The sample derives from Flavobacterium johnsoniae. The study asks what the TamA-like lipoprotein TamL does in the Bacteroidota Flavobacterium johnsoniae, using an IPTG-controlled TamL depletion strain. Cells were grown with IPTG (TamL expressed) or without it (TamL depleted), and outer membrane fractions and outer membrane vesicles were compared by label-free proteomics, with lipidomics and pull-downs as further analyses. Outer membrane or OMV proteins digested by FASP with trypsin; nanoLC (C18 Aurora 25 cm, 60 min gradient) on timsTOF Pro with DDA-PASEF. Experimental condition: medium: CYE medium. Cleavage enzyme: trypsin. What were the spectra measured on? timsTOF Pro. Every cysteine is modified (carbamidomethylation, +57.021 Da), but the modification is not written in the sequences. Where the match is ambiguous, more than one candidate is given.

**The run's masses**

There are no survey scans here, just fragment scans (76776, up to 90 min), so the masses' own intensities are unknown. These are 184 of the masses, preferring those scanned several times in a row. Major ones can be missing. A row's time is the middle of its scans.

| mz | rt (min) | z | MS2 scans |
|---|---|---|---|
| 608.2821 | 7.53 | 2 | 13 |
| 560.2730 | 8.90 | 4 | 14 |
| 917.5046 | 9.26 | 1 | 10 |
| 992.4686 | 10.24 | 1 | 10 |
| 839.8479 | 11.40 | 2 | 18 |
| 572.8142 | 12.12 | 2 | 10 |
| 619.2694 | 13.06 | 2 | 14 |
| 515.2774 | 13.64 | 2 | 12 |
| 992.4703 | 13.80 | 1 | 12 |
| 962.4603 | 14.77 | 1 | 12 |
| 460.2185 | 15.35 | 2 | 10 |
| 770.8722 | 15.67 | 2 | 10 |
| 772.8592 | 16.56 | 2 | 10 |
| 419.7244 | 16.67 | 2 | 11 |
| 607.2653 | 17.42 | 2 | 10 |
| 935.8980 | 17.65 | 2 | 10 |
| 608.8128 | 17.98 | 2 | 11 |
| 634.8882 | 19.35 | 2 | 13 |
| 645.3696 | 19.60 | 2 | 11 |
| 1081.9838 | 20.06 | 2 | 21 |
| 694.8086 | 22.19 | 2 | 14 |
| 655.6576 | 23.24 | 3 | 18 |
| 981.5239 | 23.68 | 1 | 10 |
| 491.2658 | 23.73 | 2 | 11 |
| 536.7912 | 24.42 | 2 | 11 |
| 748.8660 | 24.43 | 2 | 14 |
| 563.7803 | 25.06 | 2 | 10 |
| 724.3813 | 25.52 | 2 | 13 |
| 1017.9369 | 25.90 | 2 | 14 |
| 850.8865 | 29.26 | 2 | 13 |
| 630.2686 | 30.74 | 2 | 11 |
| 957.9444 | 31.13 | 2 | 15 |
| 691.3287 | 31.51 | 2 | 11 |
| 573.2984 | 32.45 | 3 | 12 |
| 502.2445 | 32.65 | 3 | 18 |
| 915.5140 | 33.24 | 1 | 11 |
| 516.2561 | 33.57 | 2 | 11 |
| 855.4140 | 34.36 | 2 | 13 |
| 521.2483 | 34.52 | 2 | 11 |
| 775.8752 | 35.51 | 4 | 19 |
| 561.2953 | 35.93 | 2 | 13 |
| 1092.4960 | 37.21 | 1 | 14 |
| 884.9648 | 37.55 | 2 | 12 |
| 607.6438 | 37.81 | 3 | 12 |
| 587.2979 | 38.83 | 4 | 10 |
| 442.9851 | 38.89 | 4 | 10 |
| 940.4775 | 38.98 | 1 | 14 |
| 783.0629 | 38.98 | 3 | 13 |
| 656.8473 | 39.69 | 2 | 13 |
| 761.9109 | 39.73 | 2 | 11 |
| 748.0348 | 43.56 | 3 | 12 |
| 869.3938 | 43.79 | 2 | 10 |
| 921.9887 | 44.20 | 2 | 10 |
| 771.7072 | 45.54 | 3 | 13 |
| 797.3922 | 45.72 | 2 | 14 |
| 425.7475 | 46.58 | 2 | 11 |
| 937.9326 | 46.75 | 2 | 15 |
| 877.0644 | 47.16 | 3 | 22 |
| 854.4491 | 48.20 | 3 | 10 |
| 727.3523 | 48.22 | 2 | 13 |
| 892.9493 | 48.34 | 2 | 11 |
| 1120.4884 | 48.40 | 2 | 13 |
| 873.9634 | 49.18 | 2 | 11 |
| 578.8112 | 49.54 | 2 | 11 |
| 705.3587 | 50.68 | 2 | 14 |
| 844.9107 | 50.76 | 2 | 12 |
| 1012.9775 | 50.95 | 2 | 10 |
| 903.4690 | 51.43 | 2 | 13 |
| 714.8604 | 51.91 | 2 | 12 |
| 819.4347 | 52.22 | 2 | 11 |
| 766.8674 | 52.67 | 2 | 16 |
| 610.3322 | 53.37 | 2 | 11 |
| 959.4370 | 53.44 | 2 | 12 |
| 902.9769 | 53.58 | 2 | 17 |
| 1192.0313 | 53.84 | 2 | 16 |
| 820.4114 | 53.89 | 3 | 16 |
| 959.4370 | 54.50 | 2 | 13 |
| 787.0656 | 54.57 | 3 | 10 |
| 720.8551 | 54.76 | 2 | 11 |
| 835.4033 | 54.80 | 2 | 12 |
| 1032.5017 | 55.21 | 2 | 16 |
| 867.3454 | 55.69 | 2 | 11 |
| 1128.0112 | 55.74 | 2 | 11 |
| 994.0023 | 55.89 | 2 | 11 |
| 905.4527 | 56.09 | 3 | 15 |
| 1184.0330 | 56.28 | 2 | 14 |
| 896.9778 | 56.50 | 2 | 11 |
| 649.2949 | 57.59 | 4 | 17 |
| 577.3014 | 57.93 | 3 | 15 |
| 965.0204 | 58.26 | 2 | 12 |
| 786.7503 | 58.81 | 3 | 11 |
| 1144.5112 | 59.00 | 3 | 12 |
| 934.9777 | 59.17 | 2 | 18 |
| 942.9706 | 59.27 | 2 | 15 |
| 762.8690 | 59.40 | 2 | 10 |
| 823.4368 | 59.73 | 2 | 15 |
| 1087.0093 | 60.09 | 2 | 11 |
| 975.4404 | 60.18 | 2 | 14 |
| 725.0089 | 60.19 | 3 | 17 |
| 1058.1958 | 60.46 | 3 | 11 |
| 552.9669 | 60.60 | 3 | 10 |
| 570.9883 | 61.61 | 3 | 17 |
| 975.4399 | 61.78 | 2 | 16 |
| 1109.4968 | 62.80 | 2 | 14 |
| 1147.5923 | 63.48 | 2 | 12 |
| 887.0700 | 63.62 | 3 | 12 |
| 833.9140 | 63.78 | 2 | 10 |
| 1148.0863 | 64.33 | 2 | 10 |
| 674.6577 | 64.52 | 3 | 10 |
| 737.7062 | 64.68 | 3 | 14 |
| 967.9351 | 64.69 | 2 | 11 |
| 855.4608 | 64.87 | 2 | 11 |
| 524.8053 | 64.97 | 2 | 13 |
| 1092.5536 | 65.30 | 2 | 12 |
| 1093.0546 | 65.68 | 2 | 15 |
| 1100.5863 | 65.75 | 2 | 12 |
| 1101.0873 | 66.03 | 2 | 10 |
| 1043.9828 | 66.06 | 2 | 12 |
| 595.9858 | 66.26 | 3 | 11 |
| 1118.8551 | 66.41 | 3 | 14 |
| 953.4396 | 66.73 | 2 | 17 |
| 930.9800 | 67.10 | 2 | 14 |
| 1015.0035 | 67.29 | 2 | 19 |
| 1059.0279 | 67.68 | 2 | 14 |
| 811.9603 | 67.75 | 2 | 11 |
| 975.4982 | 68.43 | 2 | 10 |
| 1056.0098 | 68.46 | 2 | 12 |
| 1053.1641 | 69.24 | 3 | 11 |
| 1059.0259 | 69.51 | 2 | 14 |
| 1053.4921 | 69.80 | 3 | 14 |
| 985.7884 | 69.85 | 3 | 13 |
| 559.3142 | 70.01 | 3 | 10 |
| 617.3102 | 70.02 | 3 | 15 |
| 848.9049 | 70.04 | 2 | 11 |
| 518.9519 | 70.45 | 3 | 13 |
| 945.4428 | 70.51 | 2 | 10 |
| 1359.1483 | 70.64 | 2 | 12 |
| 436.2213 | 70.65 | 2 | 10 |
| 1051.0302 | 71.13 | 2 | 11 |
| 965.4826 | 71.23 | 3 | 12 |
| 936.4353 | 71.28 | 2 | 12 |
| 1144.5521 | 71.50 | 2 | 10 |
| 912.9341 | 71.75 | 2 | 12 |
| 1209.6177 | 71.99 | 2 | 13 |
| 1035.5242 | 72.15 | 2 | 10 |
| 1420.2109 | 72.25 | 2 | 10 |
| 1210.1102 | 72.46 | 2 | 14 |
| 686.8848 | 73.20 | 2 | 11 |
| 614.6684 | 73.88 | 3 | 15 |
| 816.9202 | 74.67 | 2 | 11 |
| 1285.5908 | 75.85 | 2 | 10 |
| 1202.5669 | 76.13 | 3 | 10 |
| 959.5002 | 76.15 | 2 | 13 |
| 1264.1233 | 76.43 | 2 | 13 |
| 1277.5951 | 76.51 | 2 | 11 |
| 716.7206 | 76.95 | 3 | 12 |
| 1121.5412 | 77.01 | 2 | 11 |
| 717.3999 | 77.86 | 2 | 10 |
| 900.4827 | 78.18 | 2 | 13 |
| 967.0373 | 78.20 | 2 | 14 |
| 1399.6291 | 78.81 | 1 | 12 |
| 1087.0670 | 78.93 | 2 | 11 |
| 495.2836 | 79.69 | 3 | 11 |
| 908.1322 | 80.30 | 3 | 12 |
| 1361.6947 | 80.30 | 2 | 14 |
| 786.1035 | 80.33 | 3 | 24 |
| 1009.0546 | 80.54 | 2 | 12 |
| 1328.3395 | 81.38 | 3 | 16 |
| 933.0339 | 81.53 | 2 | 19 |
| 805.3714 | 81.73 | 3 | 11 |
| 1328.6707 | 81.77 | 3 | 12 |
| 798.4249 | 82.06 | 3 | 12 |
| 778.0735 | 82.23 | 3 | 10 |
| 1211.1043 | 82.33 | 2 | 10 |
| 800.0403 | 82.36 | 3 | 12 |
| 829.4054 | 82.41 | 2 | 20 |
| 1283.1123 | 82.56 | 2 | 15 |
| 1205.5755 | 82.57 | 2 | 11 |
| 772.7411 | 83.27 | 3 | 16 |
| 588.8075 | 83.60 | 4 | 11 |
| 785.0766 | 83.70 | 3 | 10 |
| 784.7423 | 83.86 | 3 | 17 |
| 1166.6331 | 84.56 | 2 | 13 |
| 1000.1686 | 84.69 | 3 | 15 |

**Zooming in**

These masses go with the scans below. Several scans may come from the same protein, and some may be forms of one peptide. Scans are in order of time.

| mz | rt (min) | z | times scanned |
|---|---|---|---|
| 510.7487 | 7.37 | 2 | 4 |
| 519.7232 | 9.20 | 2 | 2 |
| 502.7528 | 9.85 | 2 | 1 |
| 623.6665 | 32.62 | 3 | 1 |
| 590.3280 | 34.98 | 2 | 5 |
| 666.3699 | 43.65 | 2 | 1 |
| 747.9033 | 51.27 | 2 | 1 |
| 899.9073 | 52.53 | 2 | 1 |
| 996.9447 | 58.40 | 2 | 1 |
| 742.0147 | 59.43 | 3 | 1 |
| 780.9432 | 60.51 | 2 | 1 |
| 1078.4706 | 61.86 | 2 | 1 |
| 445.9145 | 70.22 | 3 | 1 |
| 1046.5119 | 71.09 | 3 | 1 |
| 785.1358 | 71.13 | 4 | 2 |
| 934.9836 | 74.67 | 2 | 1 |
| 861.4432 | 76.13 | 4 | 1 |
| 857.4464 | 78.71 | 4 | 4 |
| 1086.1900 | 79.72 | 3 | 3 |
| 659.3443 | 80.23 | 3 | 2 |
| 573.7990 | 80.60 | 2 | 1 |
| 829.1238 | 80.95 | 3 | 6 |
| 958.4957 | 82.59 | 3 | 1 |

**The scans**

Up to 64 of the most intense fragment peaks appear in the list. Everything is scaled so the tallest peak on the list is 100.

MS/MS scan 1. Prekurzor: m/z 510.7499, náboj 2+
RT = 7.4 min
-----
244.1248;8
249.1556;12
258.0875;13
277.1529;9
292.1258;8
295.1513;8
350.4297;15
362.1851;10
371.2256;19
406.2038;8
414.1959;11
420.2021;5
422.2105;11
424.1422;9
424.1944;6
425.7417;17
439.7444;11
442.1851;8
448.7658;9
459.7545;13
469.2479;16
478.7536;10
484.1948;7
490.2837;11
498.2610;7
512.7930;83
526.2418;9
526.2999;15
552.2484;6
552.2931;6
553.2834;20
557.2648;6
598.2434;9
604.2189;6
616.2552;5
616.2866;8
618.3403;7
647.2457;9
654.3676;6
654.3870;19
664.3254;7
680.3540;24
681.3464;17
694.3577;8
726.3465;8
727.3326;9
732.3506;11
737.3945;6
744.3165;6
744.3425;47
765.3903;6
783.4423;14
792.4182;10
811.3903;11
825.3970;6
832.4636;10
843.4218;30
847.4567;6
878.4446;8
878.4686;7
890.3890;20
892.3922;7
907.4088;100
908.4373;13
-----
Proposed peptides:
- IYQM(ox)HANK [very strong, 98%]
Source protein: Elongation factor G (fusA, A0A1M5L9A9)
Peaks accounted for:
* 244.1248 = y2-NH3+
* 249.1556 = a2+
* 277.1529 = b2+
* 469.2479 = y4+
* 478.7536 = prec-CH4SO++
* 484.1948 = QM(ox)HA internal
* 552.2484 = b4+
* 616.2866 = y5+
* 744.3425 = y6+
* 890.3890 = y7-NH3+
* 907.4088 = y7+

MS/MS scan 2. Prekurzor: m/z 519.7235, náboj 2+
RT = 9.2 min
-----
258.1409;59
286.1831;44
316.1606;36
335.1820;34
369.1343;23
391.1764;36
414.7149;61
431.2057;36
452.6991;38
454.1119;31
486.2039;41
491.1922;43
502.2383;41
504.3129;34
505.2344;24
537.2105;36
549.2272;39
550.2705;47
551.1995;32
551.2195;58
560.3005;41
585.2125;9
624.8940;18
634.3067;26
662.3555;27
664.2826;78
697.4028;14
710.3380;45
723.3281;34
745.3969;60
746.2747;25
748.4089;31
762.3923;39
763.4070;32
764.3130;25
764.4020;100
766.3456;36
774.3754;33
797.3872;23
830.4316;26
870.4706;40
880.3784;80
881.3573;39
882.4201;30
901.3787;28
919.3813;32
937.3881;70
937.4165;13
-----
Proposed peptides:
- TGDTLCDEK [very strong, 98%]
Source protein: Elongation factor G (fusA, A0A1M5L9A9)
Peaks accounted for:
* 258.1409 = y2-H2O+
* 391.1764 = y3+
* 551.2195 = y4+
* 880.3784 = y7+
* 919.3813 = y8-H2O+
* 937.3881 = y8+

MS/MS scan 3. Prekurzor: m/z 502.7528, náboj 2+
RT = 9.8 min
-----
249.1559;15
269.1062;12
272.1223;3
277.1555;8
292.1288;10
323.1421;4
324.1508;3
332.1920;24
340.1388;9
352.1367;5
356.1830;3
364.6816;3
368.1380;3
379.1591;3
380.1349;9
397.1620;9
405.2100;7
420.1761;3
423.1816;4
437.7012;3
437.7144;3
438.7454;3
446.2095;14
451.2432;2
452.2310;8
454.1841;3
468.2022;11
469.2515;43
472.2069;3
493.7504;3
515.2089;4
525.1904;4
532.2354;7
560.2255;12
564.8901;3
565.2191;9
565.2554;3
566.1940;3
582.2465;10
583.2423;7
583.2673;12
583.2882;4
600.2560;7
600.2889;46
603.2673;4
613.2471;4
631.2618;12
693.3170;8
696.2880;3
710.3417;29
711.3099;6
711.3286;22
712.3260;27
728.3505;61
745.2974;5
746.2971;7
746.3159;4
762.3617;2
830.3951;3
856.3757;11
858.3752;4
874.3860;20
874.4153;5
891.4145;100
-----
Compared with scan 1, this peptide measures about 15.99 Da lighter. Recurring here: scan 1's b2+ and y4+. Shifted by that mass: that scan's y5+ to 600.2889, y6+ to 728.3505, y7+ to 891.4145.
Proposed peptides:
- IYQMHANK [very strong, 99%]
Source protein: Elongation factor G (fusA, A0A1M5L9A9)
Peaks accounted for:
* 249.1559 = a2+
* 269.1062 = MH internal
* 277.1555 = b2+
* 292.1288 = YQ internal
* 332.1920 = y3+
* 364.6816 = y6++
* 397.1620 = QMH internal
* 405.2100 = b3+
* 437.7012 = y7-NH3++
* 446.2095 = y7++
* 451.2432 = y4-H2O+
* 452.2310 = y4-NH3+
* 454.1841 = MHAN internal
* 468.2022 = QMHA internal
* 469.2515 = y4+
* 493.7504 = prec-H2O++
* 560.2255 = YQMH internal
* 583.2673 = y5-NH3+
* 600.2889 = y5+
* 711.3286 = y6-NH3+
* 728.3505 = y6+
* 874.3860 = y7-NH3+
* 891.4145 = y7+

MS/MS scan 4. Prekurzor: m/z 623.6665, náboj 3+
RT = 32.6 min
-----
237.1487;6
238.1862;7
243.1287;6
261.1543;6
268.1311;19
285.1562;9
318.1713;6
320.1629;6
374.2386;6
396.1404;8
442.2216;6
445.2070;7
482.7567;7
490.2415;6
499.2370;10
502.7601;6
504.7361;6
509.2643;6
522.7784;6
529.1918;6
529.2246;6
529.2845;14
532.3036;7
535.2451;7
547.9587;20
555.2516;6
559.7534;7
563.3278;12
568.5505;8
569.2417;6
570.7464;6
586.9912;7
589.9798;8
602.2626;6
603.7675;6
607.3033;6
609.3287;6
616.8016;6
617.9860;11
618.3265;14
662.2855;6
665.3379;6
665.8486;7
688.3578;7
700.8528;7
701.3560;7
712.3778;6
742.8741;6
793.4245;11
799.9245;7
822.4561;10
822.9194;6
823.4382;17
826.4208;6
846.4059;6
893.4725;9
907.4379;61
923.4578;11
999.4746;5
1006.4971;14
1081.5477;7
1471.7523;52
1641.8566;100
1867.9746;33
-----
Proposed peptides:
- NIGIAAHIDAGKTTTTER [strong, 90%]
Source protein: Elongation factor G (fusA, A0A1M5L9A9)
Peaks accounted for:
* 268.1311 = b3-NH3+
* 285.1562 = b3+
* 482.7567 = y9++
* 547.9587 = y16+++
* 607.3033 = y5+
* 617.9860 = prec-NH3+++
* 665.3379 = y12++
* 700.8528 = y13++
* 701.3560 = y13++ M+1
* 893.4725 = y8+
* 1471.7523 = y14+
* 1641.8566 = y16+

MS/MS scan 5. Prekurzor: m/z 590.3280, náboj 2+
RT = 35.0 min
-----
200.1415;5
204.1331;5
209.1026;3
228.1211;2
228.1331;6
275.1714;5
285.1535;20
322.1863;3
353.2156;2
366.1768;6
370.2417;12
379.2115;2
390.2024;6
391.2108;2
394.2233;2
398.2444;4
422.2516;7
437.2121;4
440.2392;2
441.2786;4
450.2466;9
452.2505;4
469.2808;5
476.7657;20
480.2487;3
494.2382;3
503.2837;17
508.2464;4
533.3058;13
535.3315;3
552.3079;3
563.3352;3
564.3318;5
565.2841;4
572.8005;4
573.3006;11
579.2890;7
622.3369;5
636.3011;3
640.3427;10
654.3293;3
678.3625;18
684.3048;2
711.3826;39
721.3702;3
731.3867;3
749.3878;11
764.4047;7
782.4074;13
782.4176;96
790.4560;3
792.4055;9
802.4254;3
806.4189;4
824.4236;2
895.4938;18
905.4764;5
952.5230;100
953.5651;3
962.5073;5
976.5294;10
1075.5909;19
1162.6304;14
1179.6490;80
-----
Compared with scan 4, this peptide measures about 689.34 Da lighter. Shared peaks include that scan's b3+. Moved by the same mass: that scan's y8+ to 204.1331 (y2+ here), y14+ to 782.4176 (y8+ here), y16+ to 952.5230 (y10+ here).
Proposed peptides:
- NIGIAAHIDAGK [very strong, 99%]
Source protein: Elongation factor G (fusA, A0A1M5L9A9)
Peaks accounted for:
* 200.1415 = a2+
* 204.1331 = y2+
* 209.1026 = AH internal
* 228.1331 = b2+
* 275.1714 = y3+
* 285.1535 = b3+
* 322.1863 = AHI internal
* 366.1768 = HID internal
* 390.2024 = y4+
* 398.2444 = b4+
* 437.2121 = AHID internal
* 452.2505 = b5-NH3+
* 469.2808 = b5+
* 476.7657 = y10++
* 480.2487 = b10-NH3++
* 503.2837 = y5+
* 533.3058 = y11++
* 622.3369 = y6-H2O+
* 640.3427 = y6+
* 711.3826 = y7+
* 764.4047 = y8-H2O+
* 782.4176 = y8+
* 790.4560 = b8+
* 895.4938 = y9+
* 905.4764 = b9+
* 952.5230 = y10+
* 976.5294 = b10+
* 1179.6490 = prec+

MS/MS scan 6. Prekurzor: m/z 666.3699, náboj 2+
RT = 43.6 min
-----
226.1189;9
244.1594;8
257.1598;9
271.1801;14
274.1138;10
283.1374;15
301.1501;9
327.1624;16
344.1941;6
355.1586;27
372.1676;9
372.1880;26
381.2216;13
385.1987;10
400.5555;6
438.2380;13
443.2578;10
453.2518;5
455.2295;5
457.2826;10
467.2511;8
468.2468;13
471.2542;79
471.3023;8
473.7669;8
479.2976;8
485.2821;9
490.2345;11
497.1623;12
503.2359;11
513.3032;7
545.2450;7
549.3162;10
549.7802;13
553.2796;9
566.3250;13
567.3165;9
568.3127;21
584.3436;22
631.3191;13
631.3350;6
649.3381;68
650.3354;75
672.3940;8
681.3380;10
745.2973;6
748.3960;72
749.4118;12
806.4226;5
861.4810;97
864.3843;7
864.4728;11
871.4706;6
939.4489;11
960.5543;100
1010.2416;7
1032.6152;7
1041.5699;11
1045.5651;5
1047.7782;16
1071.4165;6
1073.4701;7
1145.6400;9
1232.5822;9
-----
Proposed peptides:
- VSNAVIVPNYGAK [very strong, 99%]
Source protein: Ferredoxin subunit of nitrite reductase or a ring-hydroxylating dioxygenase (SAMN05444388_101341, A0A1M5GBM2)
Peaks accounted for:
* 257.1598 = y3-H2O+
* 283.1374 = b3-H2O+
* 301.1501 = b3+
* 344.1941 = a4+
* 355.1586 = b4-NH3+
* 372.1880 = b4+
* 438.2380 = y4+
* 453.2518 = b5-H2O+
* 471.2542 = b5+
* 566.3250 = b6-H2O+
* 567.3165 = b6-NH3+
* 584.3436 = b6+
* 649.3381 = y6+
* 748.3960 = y7+
* 861.4810 = y8+
* 960.5543 = y9+
* 1145.6400 = y11+

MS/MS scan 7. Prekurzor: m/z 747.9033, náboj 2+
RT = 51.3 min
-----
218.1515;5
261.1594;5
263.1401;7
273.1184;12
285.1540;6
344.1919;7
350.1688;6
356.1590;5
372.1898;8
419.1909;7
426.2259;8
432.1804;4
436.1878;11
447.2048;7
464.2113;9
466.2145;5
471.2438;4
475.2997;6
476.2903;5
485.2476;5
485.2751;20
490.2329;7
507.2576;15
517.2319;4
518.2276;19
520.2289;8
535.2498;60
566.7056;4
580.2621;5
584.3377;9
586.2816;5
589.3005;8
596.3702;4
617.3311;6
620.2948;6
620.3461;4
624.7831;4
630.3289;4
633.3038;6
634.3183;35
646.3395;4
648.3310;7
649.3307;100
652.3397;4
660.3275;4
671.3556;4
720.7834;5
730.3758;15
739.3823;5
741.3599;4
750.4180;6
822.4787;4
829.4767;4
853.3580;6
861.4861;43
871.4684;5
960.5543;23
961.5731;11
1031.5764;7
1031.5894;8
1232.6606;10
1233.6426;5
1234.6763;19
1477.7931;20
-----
Against scan 6, this peptide measures about 163.07 Da heavier. Shared peaks include that scan's y6+, y8+ and y9+. Moved by the same mass: scan 6's b3+ to 464.2113 (b4+ here), b4+ to 535.2498 (b5+ here), b5+ to 634.3183 (b6+ here).
Proposed peptides:
- YVSNAVIVPNYGAK [very strong, 99%]
Source protein: Ferredoxin subunit of nitrite reductase or a ring-hydroxylating dioxygenase (SAMN05444388_101341, A0A1M5GBM2)
Peaks accounted for:
* 218.1515 = y2+
* 263.1401 = b2+
* 273.1184 = SNA internal
* 285.1540 = NAV internal
* 350.1688 = b3+
* 372.1898 = VSNA internal
* 464.2113 = b4+
* 507.2576 = a5+
* 517.2319 = b5-H2O+
* 518.2276 = b5-NH3+
* 535.2498 = b5+
* 634.3183 = b6+
* 649.3307 = y6+
* 730.3758 = b7-NH3+
* 739.3823 = prec-NH3++
* 861.4861 = y8+
* 960.5543 = y9+
* 1031.5894 = y10+
* 1232.6606 = y12+

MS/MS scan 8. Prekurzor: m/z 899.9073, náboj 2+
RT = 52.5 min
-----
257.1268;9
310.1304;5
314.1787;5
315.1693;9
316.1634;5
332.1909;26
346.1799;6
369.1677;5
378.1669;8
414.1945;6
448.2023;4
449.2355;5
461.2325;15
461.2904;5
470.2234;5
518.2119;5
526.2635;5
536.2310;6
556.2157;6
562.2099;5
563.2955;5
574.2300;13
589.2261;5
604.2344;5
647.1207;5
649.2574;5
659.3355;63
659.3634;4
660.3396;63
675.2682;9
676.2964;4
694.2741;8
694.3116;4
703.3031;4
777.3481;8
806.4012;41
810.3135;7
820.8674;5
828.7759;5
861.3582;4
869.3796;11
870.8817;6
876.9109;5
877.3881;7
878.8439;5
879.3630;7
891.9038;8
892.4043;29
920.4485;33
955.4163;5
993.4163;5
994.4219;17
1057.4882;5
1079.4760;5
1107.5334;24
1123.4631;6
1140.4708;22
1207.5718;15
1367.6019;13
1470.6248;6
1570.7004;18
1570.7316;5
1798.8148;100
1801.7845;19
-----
Proposed peptides:
- SAATTCTWNFPTEQGK [very strong, 99%]
Source protein: Elongation factor G (fusA, A0A1M5L9A9)
Peaks accounted for:
* 314.1787 = y3-H2O+
* 315.1693 = y3-NH3+
* 332.1909 = y3+
* 414.1945 = b5-H2O+
* 461.2325 = y4+
* 562.2099 = CTWN internal
* 574.2300 = b6-H2O+
* 659.3355 = y6+
* 675.2682 = b7-H2O+
* 806.4012 = y7+
* 820.8674 = y14++
* 861.3582 = b8-H2O+
* 879.3630 = b8+
* 920.4485 = y8+
* 993.4163 = b9+
* 1140.4708 = b10+
* 1207.5718 = y10+
* 1367.6019 = y11+

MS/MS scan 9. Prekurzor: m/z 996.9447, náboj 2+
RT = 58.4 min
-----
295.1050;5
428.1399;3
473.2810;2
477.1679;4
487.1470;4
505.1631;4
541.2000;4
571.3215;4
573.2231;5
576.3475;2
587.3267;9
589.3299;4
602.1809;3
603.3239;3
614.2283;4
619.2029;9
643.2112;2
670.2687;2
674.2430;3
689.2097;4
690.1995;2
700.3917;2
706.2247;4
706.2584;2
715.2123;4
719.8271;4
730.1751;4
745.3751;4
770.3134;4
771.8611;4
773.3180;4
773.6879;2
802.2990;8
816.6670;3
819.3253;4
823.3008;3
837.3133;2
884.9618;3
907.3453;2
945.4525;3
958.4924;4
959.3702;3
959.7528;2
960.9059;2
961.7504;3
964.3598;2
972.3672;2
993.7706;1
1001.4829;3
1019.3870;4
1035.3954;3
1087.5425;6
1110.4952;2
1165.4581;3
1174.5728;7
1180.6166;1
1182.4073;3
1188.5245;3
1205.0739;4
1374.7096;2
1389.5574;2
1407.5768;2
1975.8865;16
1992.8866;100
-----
Proposed peptides:
- MEDENSISEEEINNALR [very strong, 99%]
Source protein: Elongation factor G (fusA, A0A1M5L9A9)
Peaks accounted for:
* 473.2810 = y4+
* 477.1679 = a4+
* 487.1470 = b4-H2O+
* 505.1631 = b4+
* 587.3267 = y5+
* 602.1809 = b5-NH3+
* 619.2029 = b5+
* 689.2097 = b6-NH3+
* 706.2247 = b6+
* 802.2990 = b7-NH3+
* 819.3253 = b7+
* 958.4924 = y8+
* 1035.3954 = b9+
* 1087.5425 = y9+
* 1174.5728 = y10+
* 1374.7096 = y12+
* 1389.5574 = b12-NH3+
* 1992.8866 = prec+

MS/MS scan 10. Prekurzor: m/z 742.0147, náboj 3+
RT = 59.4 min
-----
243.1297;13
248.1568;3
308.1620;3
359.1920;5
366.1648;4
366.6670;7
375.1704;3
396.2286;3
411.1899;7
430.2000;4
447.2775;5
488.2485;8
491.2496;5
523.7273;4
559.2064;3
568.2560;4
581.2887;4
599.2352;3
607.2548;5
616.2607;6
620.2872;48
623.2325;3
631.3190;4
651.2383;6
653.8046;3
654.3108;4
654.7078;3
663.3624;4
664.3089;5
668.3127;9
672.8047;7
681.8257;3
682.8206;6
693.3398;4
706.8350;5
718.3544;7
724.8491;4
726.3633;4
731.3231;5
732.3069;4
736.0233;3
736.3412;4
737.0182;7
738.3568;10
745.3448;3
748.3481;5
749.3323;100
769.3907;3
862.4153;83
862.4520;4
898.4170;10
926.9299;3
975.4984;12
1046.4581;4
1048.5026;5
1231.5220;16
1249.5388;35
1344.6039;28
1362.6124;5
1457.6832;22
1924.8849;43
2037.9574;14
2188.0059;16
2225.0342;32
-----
Proposed peptides:
- EGIEGIHPDDADLLEEDQTK [very strong, 99%]
Source protein: Elongation factor G (fusA, A0A1M5L9A9)
Peaks accounted for:
* 248.1568 = y2+
* 359.1920 = y3-NH3+
* 366.1648 = y6-H2O++
* 375.1704 = y6++
* 411.1899 = b4-H2O+
* 488.2485 = y8++
* 491.2496 = y4+
* 581.2887 = y10++
* 616.2607 = b12-H2O++
* 620.2872 = y5+
* 672.8047 = b13-H2O++
* 681.8257 = b13++
* 718.3544 = b7-H2O+
* 731.3231 = y6-H2O+
* 732.3069 = y6-NH3+
* 736.0233 = prec-H2O+++
* 736.3412 = prec-NH3+++
* 738.3568 = b14++
* 749.3323 = y6+
* 862.4153 = y7+
* 898.4170 = y16++
* 975.4984 = y8+
* 1231.5220 = b12-H2O+
* 1249.5388 = b12+
* 1344.6039 = b13-H2O+
* 1362.6124 = b13+
* 1457.6832 = b14-H2O+
* 1924.8849 = y17+
* 2037.9574 = y18+

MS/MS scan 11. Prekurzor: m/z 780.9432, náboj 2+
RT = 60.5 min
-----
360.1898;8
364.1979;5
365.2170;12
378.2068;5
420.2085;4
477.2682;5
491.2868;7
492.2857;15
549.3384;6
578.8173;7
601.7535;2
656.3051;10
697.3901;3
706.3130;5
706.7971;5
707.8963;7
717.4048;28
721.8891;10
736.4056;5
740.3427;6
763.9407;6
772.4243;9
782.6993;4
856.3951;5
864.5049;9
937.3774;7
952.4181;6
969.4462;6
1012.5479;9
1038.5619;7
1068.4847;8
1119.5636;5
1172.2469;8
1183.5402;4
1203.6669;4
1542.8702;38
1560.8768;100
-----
Proposed peptides:
- KPDVKEPFAALAFK [strong, 90%]
Source protein: Elongation factor G (fusA, A0A1M5L9A9)
Peaks accounted for:
* 365.2170 = y3+
* 549.3384 = y5+
* 697.3901 = b6+
* 707.8963 = b13++
* 772.4243 = prec-NH3++
* 864.5049 = y8+
* 1012.5479 = b9+
* 1203.6669 = y11-NH3+
* 1560.8768 = prec+

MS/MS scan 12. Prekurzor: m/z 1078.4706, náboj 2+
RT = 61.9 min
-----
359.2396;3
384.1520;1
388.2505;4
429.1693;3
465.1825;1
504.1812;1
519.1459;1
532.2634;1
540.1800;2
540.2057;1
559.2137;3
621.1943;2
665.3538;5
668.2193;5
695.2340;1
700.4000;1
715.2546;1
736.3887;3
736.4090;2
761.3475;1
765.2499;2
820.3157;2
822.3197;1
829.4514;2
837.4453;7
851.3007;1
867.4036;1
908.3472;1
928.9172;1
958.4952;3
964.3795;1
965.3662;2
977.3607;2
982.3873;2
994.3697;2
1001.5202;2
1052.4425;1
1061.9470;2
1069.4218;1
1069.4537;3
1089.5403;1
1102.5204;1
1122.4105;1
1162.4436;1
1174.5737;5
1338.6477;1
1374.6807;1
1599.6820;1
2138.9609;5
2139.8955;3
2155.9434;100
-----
Compared with scan 9, the neutral mass is about 163.05 Da heavier. Recurring here: scan 9's y8+, y10+ and y12+. Shifted by that mass: that scan's b4+ to 668.2193 (b5+ here), b7+ to 982.3873 (b8+ here).
Proposed peptides:
- YMEDENSISEEEINNALR [strong, 90%]
Source protein: Elongation factor G (fusA, A0A1M5L9A9)
Peaks accounted for:
* 359.2396 = y3+
* 668.2193 = b5+
* 700.4000 = y6+
* 765.2499 = b6-NH3+
* 829.4514 = y7+
* 851.3007 = b7-H2O+
* 958.4952 = y8+
* 964.3795 = b8-H2O+
* 965.3662 = b8-NH3+
* 982.3873 = b8+
* 1069.4218 = b9+
* 1069.4537 = prec-H2O++
* 1174.5737 = y10+
* 1374.6807 = y12+
* 2155.9434 = prec+

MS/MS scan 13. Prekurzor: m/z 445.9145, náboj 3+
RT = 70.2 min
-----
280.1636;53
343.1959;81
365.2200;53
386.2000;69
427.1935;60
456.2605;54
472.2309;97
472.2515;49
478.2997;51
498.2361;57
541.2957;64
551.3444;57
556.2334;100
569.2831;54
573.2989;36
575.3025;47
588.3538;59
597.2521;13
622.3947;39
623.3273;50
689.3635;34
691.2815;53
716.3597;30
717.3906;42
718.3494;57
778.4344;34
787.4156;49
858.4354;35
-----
Proposed peptides:
- DVKEPFAALAFK [very strong, 99%]
Source protein: Elongation factor G (fusA, A0A1M5L9A9)
Peaks accounted for:
* 343.1959 = b3+
* 365.2200 = y3+
* 472.2309 = b4+
* 478.2997 = y4+
* 541.2957 = a5+
* 569.2831 = b5+
* 716.3597 = b6+
* 858.4354 = b8+

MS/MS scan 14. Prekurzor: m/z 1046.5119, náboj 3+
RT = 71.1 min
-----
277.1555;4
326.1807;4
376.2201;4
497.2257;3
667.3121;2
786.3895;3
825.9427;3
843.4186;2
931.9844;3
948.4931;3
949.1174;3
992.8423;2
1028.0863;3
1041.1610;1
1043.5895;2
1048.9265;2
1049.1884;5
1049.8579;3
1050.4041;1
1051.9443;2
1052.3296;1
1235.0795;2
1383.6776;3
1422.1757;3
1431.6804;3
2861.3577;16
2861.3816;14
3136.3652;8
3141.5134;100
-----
Proposed peptides:
- YLPSPLDKEGIEGIHPDDADLLEEDQTK [weak, 60%]
Source protein: Elongation factor G (fusA, A0A1M5L9A9), if the peptide is right
Peaks accounted for:
* 277.1555 = b2+
* 376.2201 = y3+
* 786.3895 = b7+
* 1422.1757 = y26-H2O++
* 2861.3577 = y26+

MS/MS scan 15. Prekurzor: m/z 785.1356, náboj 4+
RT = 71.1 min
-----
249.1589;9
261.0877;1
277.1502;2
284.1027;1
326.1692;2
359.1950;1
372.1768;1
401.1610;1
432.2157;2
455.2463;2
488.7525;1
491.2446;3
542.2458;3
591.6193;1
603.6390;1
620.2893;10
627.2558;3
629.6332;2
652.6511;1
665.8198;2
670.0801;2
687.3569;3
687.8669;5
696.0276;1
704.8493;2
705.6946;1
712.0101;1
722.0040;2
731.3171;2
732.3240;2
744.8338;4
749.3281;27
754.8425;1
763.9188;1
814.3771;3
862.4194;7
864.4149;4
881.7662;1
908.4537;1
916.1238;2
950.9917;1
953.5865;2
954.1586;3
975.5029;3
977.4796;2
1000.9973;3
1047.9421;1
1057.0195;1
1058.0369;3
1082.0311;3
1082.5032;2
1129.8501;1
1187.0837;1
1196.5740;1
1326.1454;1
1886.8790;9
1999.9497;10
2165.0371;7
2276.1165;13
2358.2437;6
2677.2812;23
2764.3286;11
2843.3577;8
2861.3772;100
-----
Against scan 10, this peptide measures about 913.49 Da heavier. Recurring here: scan 10's y4+, y5+, y6+, y7+ and y8+. Shifted by that mass: scan 10's b13+ to 2276.1165 (b21+ here).
Proposed peptides:
- YLPSPLDKEGIEGIHPDDADLLEEDQTK [strong, 90%]
Source protein: Elongation factor G (fusA, A0A1M5L9A9)
Peaks accounted for:
* 249.1589 = a2+
* 277.1502 = b2+
* 326.1692 = PLD internal
* 359.1950 = y3-NH3+
* 372.1768 = LEE internal
* 491.2446 = y4+
* 620.2893 = y5+
* 731.3171 = y6-H2O+
* 744.8338 = y13++
* 749.3281 = y6+
* 862.4194 = y7+
* 975.5029 = y8+
* 1082.0311 = b20++
* 2276.1165 = b21+
* 2677.2812 = y24+
* 2764.3286 = y25+
* 2843.3577 = y26-H2O+
* 2861.3772 = y26+

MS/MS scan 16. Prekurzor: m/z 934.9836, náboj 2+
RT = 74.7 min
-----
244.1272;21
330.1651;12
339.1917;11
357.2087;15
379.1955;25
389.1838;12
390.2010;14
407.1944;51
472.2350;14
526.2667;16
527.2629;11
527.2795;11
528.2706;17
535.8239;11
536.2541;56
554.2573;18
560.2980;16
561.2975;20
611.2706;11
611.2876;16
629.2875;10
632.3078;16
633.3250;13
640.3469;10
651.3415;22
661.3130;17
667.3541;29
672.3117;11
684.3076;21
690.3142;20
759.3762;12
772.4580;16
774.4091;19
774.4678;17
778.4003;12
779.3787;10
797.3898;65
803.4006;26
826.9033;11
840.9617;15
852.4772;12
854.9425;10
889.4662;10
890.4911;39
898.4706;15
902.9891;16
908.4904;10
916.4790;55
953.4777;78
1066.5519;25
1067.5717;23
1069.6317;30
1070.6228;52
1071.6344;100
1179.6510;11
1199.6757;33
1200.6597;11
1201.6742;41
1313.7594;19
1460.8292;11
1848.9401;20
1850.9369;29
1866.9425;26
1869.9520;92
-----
Proposed peptides:
- AATIDM(ox)AIIPM(ox)LAGSSFK [strong, 90%]
Source protein: Elongation factor G (fusA, A0A1M5L9A9)
Peaks accounted for:
* 244.1272 = b3+
* 357.2087 = b4+
* 472.2350 = b5+
* 672.3117 = b7-H2O+
* 690.3142 = b7+
* 803.4006 = b8+
* 852.4772 = b9-CH4SO+
* 854.9425 = y16-H2O++
* 898.4706 = b9-H2O+
* 916.4790 = b9+
* 953.4777 = y9+
* 1066.5519 = y10+
* 1179.6510 = y11+

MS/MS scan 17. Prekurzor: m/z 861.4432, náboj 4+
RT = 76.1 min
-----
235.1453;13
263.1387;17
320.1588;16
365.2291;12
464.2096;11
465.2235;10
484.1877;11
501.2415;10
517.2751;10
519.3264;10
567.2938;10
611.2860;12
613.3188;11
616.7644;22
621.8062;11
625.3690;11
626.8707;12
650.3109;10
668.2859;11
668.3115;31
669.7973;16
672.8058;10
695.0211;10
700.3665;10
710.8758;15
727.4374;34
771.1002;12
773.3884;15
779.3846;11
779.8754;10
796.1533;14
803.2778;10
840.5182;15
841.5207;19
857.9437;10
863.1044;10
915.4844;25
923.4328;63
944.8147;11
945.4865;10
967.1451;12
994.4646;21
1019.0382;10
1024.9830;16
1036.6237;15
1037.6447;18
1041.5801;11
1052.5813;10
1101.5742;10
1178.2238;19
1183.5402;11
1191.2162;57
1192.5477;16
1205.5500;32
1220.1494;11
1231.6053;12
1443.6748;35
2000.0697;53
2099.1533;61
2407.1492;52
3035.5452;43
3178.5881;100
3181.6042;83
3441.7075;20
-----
Proposed peptides:
- TGDTLCDEKNPIVLESM(ox)KFPDPVIGIAIEPK [weak, 60%]
Source protein: Elongation factor G (fusA, A0A1M5L9A9), if the peptide is right
Peaks accounted for:
* 672.8058 = b12++
* 727.4374 = y7+
* 840.5182 = y8+
* 1036.6237 = y10+
* 1041.5801 = y19-NH3++
* 1443.6748 = b13+
* 2000.0697 = y18+
* 2099.1533 = y19+
* 2407.1492 = b21+
* 3181.6042 = b29-H2O+
Likely interfering peptide: YVGSGFSVGLQGSVNKIDKYVTFAPSAPGHDSR, charge 4, m/z 860.94; its peaks: b2+ 263.1387, b3+ 320.1588, b5+ 464.2096, b6+ 611.2860, y6+ 668.3115, y9+ 923.4328, y10+ 994.4646, y31+ 3178.5881

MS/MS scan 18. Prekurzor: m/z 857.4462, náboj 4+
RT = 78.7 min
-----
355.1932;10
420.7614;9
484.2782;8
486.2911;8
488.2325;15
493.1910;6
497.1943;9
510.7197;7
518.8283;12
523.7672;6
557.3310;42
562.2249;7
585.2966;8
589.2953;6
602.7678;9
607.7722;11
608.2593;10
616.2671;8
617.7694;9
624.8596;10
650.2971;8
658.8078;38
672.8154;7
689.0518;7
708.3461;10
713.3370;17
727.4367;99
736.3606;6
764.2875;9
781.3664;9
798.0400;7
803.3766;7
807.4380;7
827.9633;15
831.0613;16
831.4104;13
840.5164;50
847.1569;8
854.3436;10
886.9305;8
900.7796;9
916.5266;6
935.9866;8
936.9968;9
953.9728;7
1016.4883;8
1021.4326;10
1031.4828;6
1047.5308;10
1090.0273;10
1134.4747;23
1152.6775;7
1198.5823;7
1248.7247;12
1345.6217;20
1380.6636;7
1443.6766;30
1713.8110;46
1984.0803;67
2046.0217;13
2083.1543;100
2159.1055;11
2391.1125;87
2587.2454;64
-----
Proposed peptides:
- TGDTLCDEKNPIVLESMKFPDPVIGIAIEPK [very strong, 99%]
Source protein: Elongation factor G (fusA, A0A1M5L9A9)
Peaks accounted for:
* 355.1932 = y3-H2O+
* 420.7614 = y8++
* 486.2911 = y4+
* 488.2325 = b5+
* 510.7197 = b9++
* 518.8283 = y10++
* 557.3310 = y5+
* 616.2671 = b11++
* 624.8596 = y12++
* 672.8154 = b12++
* 713.3370 = b13-H2O++
* 727.4367 = y7+
* 827.9633 = y15++
* 840.5164 = y8+
* 886.9305 = b16++
* 900.7796 = b24+++
* 935.9866 = y17++
* 1016.4883 = b18++
* 1090.0273 = b19++
* 1134.4747 = b10+
* 1248.7247 = y12+
* 1443.6766 = b13+
* 1984.0803 = y18+
* 2083.1543 = y19+
* 2391.1125 = b21+
* 2587.2454 = b23+

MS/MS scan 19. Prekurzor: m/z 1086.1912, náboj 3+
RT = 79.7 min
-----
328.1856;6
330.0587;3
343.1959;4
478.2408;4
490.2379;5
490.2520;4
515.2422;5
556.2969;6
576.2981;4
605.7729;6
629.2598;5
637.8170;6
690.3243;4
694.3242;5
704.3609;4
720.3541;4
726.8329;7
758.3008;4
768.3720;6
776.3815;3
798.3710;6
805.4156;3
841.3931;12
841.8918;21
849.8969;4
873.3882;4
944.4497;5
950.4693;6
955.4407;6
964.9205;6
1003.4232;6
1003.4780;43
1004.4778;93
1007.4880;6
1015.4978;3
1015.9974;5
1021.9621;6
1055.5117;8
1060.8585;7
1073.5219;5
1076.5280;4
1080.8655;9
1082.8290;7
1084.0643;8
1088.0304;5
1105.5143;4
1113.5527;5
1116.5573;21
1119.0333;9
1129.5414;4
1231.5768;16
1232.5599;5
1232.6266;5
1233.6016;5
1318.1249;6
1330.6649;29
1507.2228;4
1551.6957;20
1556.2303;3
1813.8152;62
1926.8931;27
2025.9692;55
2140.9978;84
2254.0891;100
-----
Proposed peptides:
- NQAIVWHDETQGATFDIVDIPADMVDEVK [strong, 90%]
Source protein: Elongation factor G (fusA, A0A1M5L9A9)
Peaks accounted for:
* 328.1856 = DIV internal
* 490.2520 = y4+
* 629.2598 = PADMVD internal
* 690.3243 = b12++
* 720.3541 = y6+
* 841.3931 = b15-NH3++
* 841.8918 = b15-NH3++ M+1
* 849.8969 = b15++
* 955.4407 = b17-NH3++
* 1003.4780 = y9+
* 1004.4778 = b18-H2O++
* 1073.5219 = y20-H2O++
* 1116.5573 = y10+
* 1119.0333 = b20-NH3++
* 1231.5768 = y11+
* 1330.6649 = y12+
* 1551.6957 = b14+
* 1813.8152 = b16+
* 1926.8931 = b17+
* 2025.9692 = b18+
* 2140.9978 = b19+
* 2254.0891 = b20+

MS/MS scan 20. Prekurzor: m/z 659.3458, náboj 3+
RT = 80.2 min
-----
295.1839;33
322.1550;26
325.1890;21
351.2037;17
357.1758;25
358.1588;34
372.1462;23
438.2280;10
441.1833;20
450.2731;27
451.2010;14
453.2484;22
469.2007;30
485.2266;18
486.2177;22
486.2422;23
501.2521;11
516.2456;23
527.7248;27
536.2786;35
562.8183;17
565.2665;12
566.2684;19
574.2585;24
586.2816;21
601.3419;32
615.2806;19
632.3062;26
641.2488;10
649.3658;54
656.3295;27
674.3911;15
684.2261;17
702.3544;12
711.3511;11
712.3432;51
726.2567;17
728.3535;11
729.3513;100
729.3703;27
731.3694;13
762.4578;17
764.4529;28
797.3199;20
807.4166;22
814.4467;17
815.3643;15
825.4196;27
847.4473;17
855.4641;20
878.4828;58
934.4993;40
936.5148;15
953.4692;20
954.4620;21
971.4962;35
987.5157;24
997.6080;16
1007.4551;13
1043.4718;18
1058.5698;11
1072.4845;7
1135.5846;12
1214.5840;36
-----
Proposed peptides:
- QNPIEFIEAGDIGAAVGFK [strong, 90%]
Source protein: Elongation factor G (fusA, A0A1M5L9A9)
Peaks accounted for:
* 322.1550 = b3-H2O+
* 325.1890 = y7++
* 351.2037 = y3+
* 357.1758 = AGDI internal
* 450.2731 = y4+
* 453.2484 = b4+
* 565.2665 = b5-NH3+
* 649.3658 = y7+
* 711.3511 = b6-H2O+
* 712.3432 = b6-NH3+
* 729.3513 = b6+
* 762.4578 = y8+
* 825.4196 = b7-NH3+
* 934.4993 = y10+
* 953.4692 = b8-H2O+
* 954.4620 = b8-NH3+
* 971.4962 = b8+
* 987.5157 = y11-H2O+
* 1214.5840 = b11+

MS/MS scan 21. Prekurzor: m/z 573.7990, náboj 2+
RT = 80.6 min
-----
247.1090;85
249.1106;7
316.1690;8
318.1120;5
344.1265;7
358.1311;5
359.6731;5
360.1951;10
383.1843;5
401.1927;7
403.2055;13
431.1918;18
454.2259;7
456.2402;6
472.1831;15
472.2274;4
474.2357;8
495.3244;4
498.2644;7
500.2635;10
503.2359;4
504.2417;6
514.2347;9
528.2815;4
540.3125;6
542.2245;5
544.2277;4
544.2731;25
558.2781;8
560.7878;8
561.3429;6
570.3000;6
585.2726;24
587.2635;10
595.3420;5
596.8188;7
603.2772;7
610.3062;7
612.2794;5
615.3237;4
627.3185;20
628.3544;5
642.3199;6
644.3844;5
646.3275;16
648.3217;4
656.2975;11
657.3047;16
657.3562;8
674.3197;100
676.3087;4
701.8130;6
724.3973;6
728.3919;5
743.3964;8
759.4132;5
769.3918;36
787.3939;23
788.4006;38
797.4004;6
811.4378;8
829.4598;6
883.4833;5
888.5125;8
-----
Proposed peptides:
- AATIDMAIIPM [moderate, 65%]
Source protein: Elongation factor G (fusA, A0A1M5L9A9), if the peptide is right
Peaks accounted for:
* 247.1090 = y2+
* 316.1690 = MAI internal
* 318.1120 = DMA internal
* 360.1951 = y3+
* 431.1918 = IDMA internal
* 454.2259 = b5-H2O+
* 585.2726 = b6-H2O+
* 603.2772 = b6+
* 656.2975 = b7-H2O+
* 674.3197 = b7+
* 769.3918 = b8-H2O+
* 787.3939 = b8+

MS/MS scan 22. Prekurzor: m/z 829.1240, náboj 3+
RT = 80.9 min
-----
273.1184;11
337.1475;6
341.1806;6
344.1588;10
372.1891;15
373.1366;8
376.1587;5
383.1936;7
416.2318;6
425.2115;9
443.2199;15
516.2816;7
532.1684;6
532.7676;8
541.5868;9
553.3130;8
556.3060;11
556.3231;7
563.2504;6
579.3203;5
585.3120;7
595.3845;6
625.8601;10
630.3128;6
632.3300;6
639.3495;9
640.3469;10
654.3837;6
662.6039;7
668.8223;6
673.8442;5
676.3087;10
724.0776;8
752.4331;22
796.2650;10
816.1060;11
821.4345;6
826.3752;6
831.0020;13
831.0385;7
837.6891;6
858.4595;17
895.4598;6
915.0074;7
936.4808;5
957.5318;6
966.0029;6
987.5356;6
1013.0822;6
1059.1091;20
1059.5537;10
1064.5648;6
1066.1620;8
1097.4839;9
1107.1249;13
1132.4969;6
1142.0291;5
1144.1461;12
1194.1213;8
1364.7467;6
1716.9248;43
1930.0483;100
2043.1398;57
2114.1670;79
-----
Proposed peptides:
- SNAVAITLPIGDEADFKGIVDLVK [strong, 90%]
Source protein: Elongation factor G (fusA, A0A1M5L9A9)
Peaks accounted for:
* 273.1184 = b3+
* 372.1891 = b4+
* 373.1366 = GDEA internal
* 383.1936 = PIGD internal
* 425.2115 = b5-H2O+
* 443.2199 = b5+
* 556.3060 = b6+
* 556.3231 = y5-NH3+
* 639.3495 = b7-H2O+
* 752.4331 = b8-H2O+
* 858.4595 = y16++
* 915.0074 = y17++
* 1013.0822 = y19-H2O++
* 1107.1249 = y21++
* 1930.0483 = y18+
* 2043.1398 = y19+
* 2114.1670 = y20+

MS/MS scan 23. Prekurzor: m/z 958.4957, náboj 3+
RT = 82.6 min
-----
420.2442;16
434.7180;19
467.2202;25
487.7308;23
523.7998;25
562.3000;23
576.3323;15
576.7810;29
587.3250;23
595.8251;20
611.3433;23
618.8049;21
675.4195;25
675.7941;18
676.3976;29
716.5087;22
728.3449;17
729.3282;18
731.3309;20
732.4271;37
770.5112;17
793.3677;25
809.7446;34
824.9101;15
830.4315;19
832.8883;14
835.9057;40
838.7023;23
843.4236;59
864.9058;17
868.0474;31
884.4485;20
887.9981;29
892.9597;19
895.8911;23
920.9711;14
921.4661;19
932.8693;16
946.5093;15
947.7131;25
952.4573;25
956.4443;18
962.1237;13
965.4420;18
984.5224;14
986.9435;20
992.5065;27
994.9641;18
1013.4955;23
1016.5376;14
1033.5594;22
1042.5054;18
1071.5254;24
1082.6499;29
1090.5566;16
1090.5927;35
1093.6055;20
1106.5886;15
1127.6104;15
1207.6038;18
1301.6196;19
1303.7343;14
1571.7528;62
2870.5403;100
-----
Proposed peptides:
- SKVDDDVLDNLEEVLVGSDVGVNTTLK [strong, 90%]
Source protein: Signal recognition particle receptor FtsY (ftsY, A0A1M6WQJ9)
Peaks accounted for:
* 576.3323 = y5+
* 732.4271 = y7+
* 830.4315 = y16++
* 920.9711 = b17++
* 921.4661 = b17++ M+1
* 946.5093 = y9+
* 992.5065 = y19-H2O++
* 1013.4955 = b19-NH3++
* 1016.5376 = y10-NH3+
* 1033.5594 = y10+
* 1071.5254 = b20++
* 1090.5566 = y11+
* 1571.7528 = b14+

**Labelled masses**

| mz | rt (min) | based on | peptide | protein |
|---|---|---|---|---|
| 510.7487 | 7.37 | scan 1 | IYQM(ox)HANK | fusA |
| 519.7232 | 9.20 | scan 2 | TGDTLCDEK | fusA |
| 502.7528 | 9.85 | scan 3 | IYQMHANK | fusA |
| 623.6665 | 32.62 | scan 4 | NIGIAAHIDAGKTTTTER | fusA |
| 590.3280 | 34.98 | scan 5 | NIGIAAHIDAGK | fusA |
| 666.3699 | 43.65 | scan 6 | VSNAVIVPNYGAK | Ferredoxin subunit of nitrite reductase or a ring-hydroxylating dioxygenase (A0A1M5GBM2) |
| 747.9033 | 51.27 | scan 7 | YVSNAVIVPNYGAK | Ferredoxin subunit of nitrite reductase or a ring-hydroxylating dioxygenase (A0A1M5GBM2) |
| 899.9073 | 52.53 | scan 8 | SAATTCTWNFPTEQGK | fusA |
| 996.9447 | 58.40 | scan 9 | MEDENSISEEEINNALR | fusA |
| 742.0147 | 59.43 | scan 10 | EGIEGIHPDDADLLEEDQTK | fusA |
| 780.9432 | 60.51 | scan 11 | KPDVKEPFAALAFK | fusA |
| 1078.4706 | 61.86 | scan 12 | YMEDENSISEEEINNALR | fusA |
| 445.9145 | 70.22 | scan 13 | DVKEPFAALAFK | fusA |
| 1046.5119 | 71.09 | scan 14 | YLPSPLDKEGIEGIHPDDADLLEEDQTK (uncertain) | fusA, if the peptide is right |
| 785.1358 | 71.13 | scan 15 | YLPSPLDKEGIEGIHPDDADLLEEDQTK | fusA |
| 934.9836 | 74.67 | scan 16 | AATIDM(ox)AIIPM(ox)LAGSSFK | fusA |
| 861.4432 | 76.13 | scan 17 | TGDTLCDEKNPIVLESM(ox)KFPDPVIGIAIEPK (uncertain) | fusA, if the peptide is right |
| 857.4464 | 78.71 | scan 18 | TGDTLCDEKNPIVLESMKFPDPVIGIAIEPK | fusA |
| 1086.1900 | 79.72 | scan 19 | NQAIVWHDETQGATFDIVDIPADMVDEVK | fusA |
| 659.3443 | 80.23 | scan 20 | QNPIEFIEAGDIGAAVGFK | fusA |
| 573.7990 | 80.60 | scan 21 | AATIDMAIIPM (uncertain) | fusA, if the peptide is right |
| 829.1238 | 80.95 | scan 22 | SNAVAITLPIGDEADFKGIVDLVK | fusA |
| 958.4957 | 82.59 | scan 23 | SKVDDDVLDNLEEVLVGSDVGVNTTLK | ftsY |

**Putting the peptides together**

- Scans 1, 2, 3, 4, 5, 8, 9, 10, 11, 12, 13, 15, 16, 18, 19, 20 and 22: 16 peptides of Elongation factor G (fusA, A0A1M5L9A9). These scans cover residues 10-27, 63-78, 168-220, 241-276, 290-317, 321-334, 374-400 and 404-434 of its 718 residues. Scans 14, 17 and 21 may belong here too.
- Scans 6 and 7: 2 peptides of Ferredoxin subunit of nitrite reductase or a ring-hydroxylating dioxygenase (SAMN05444388_101341, A0A1M5GBM2). These scans cover residues 50-63 of its 137 residues.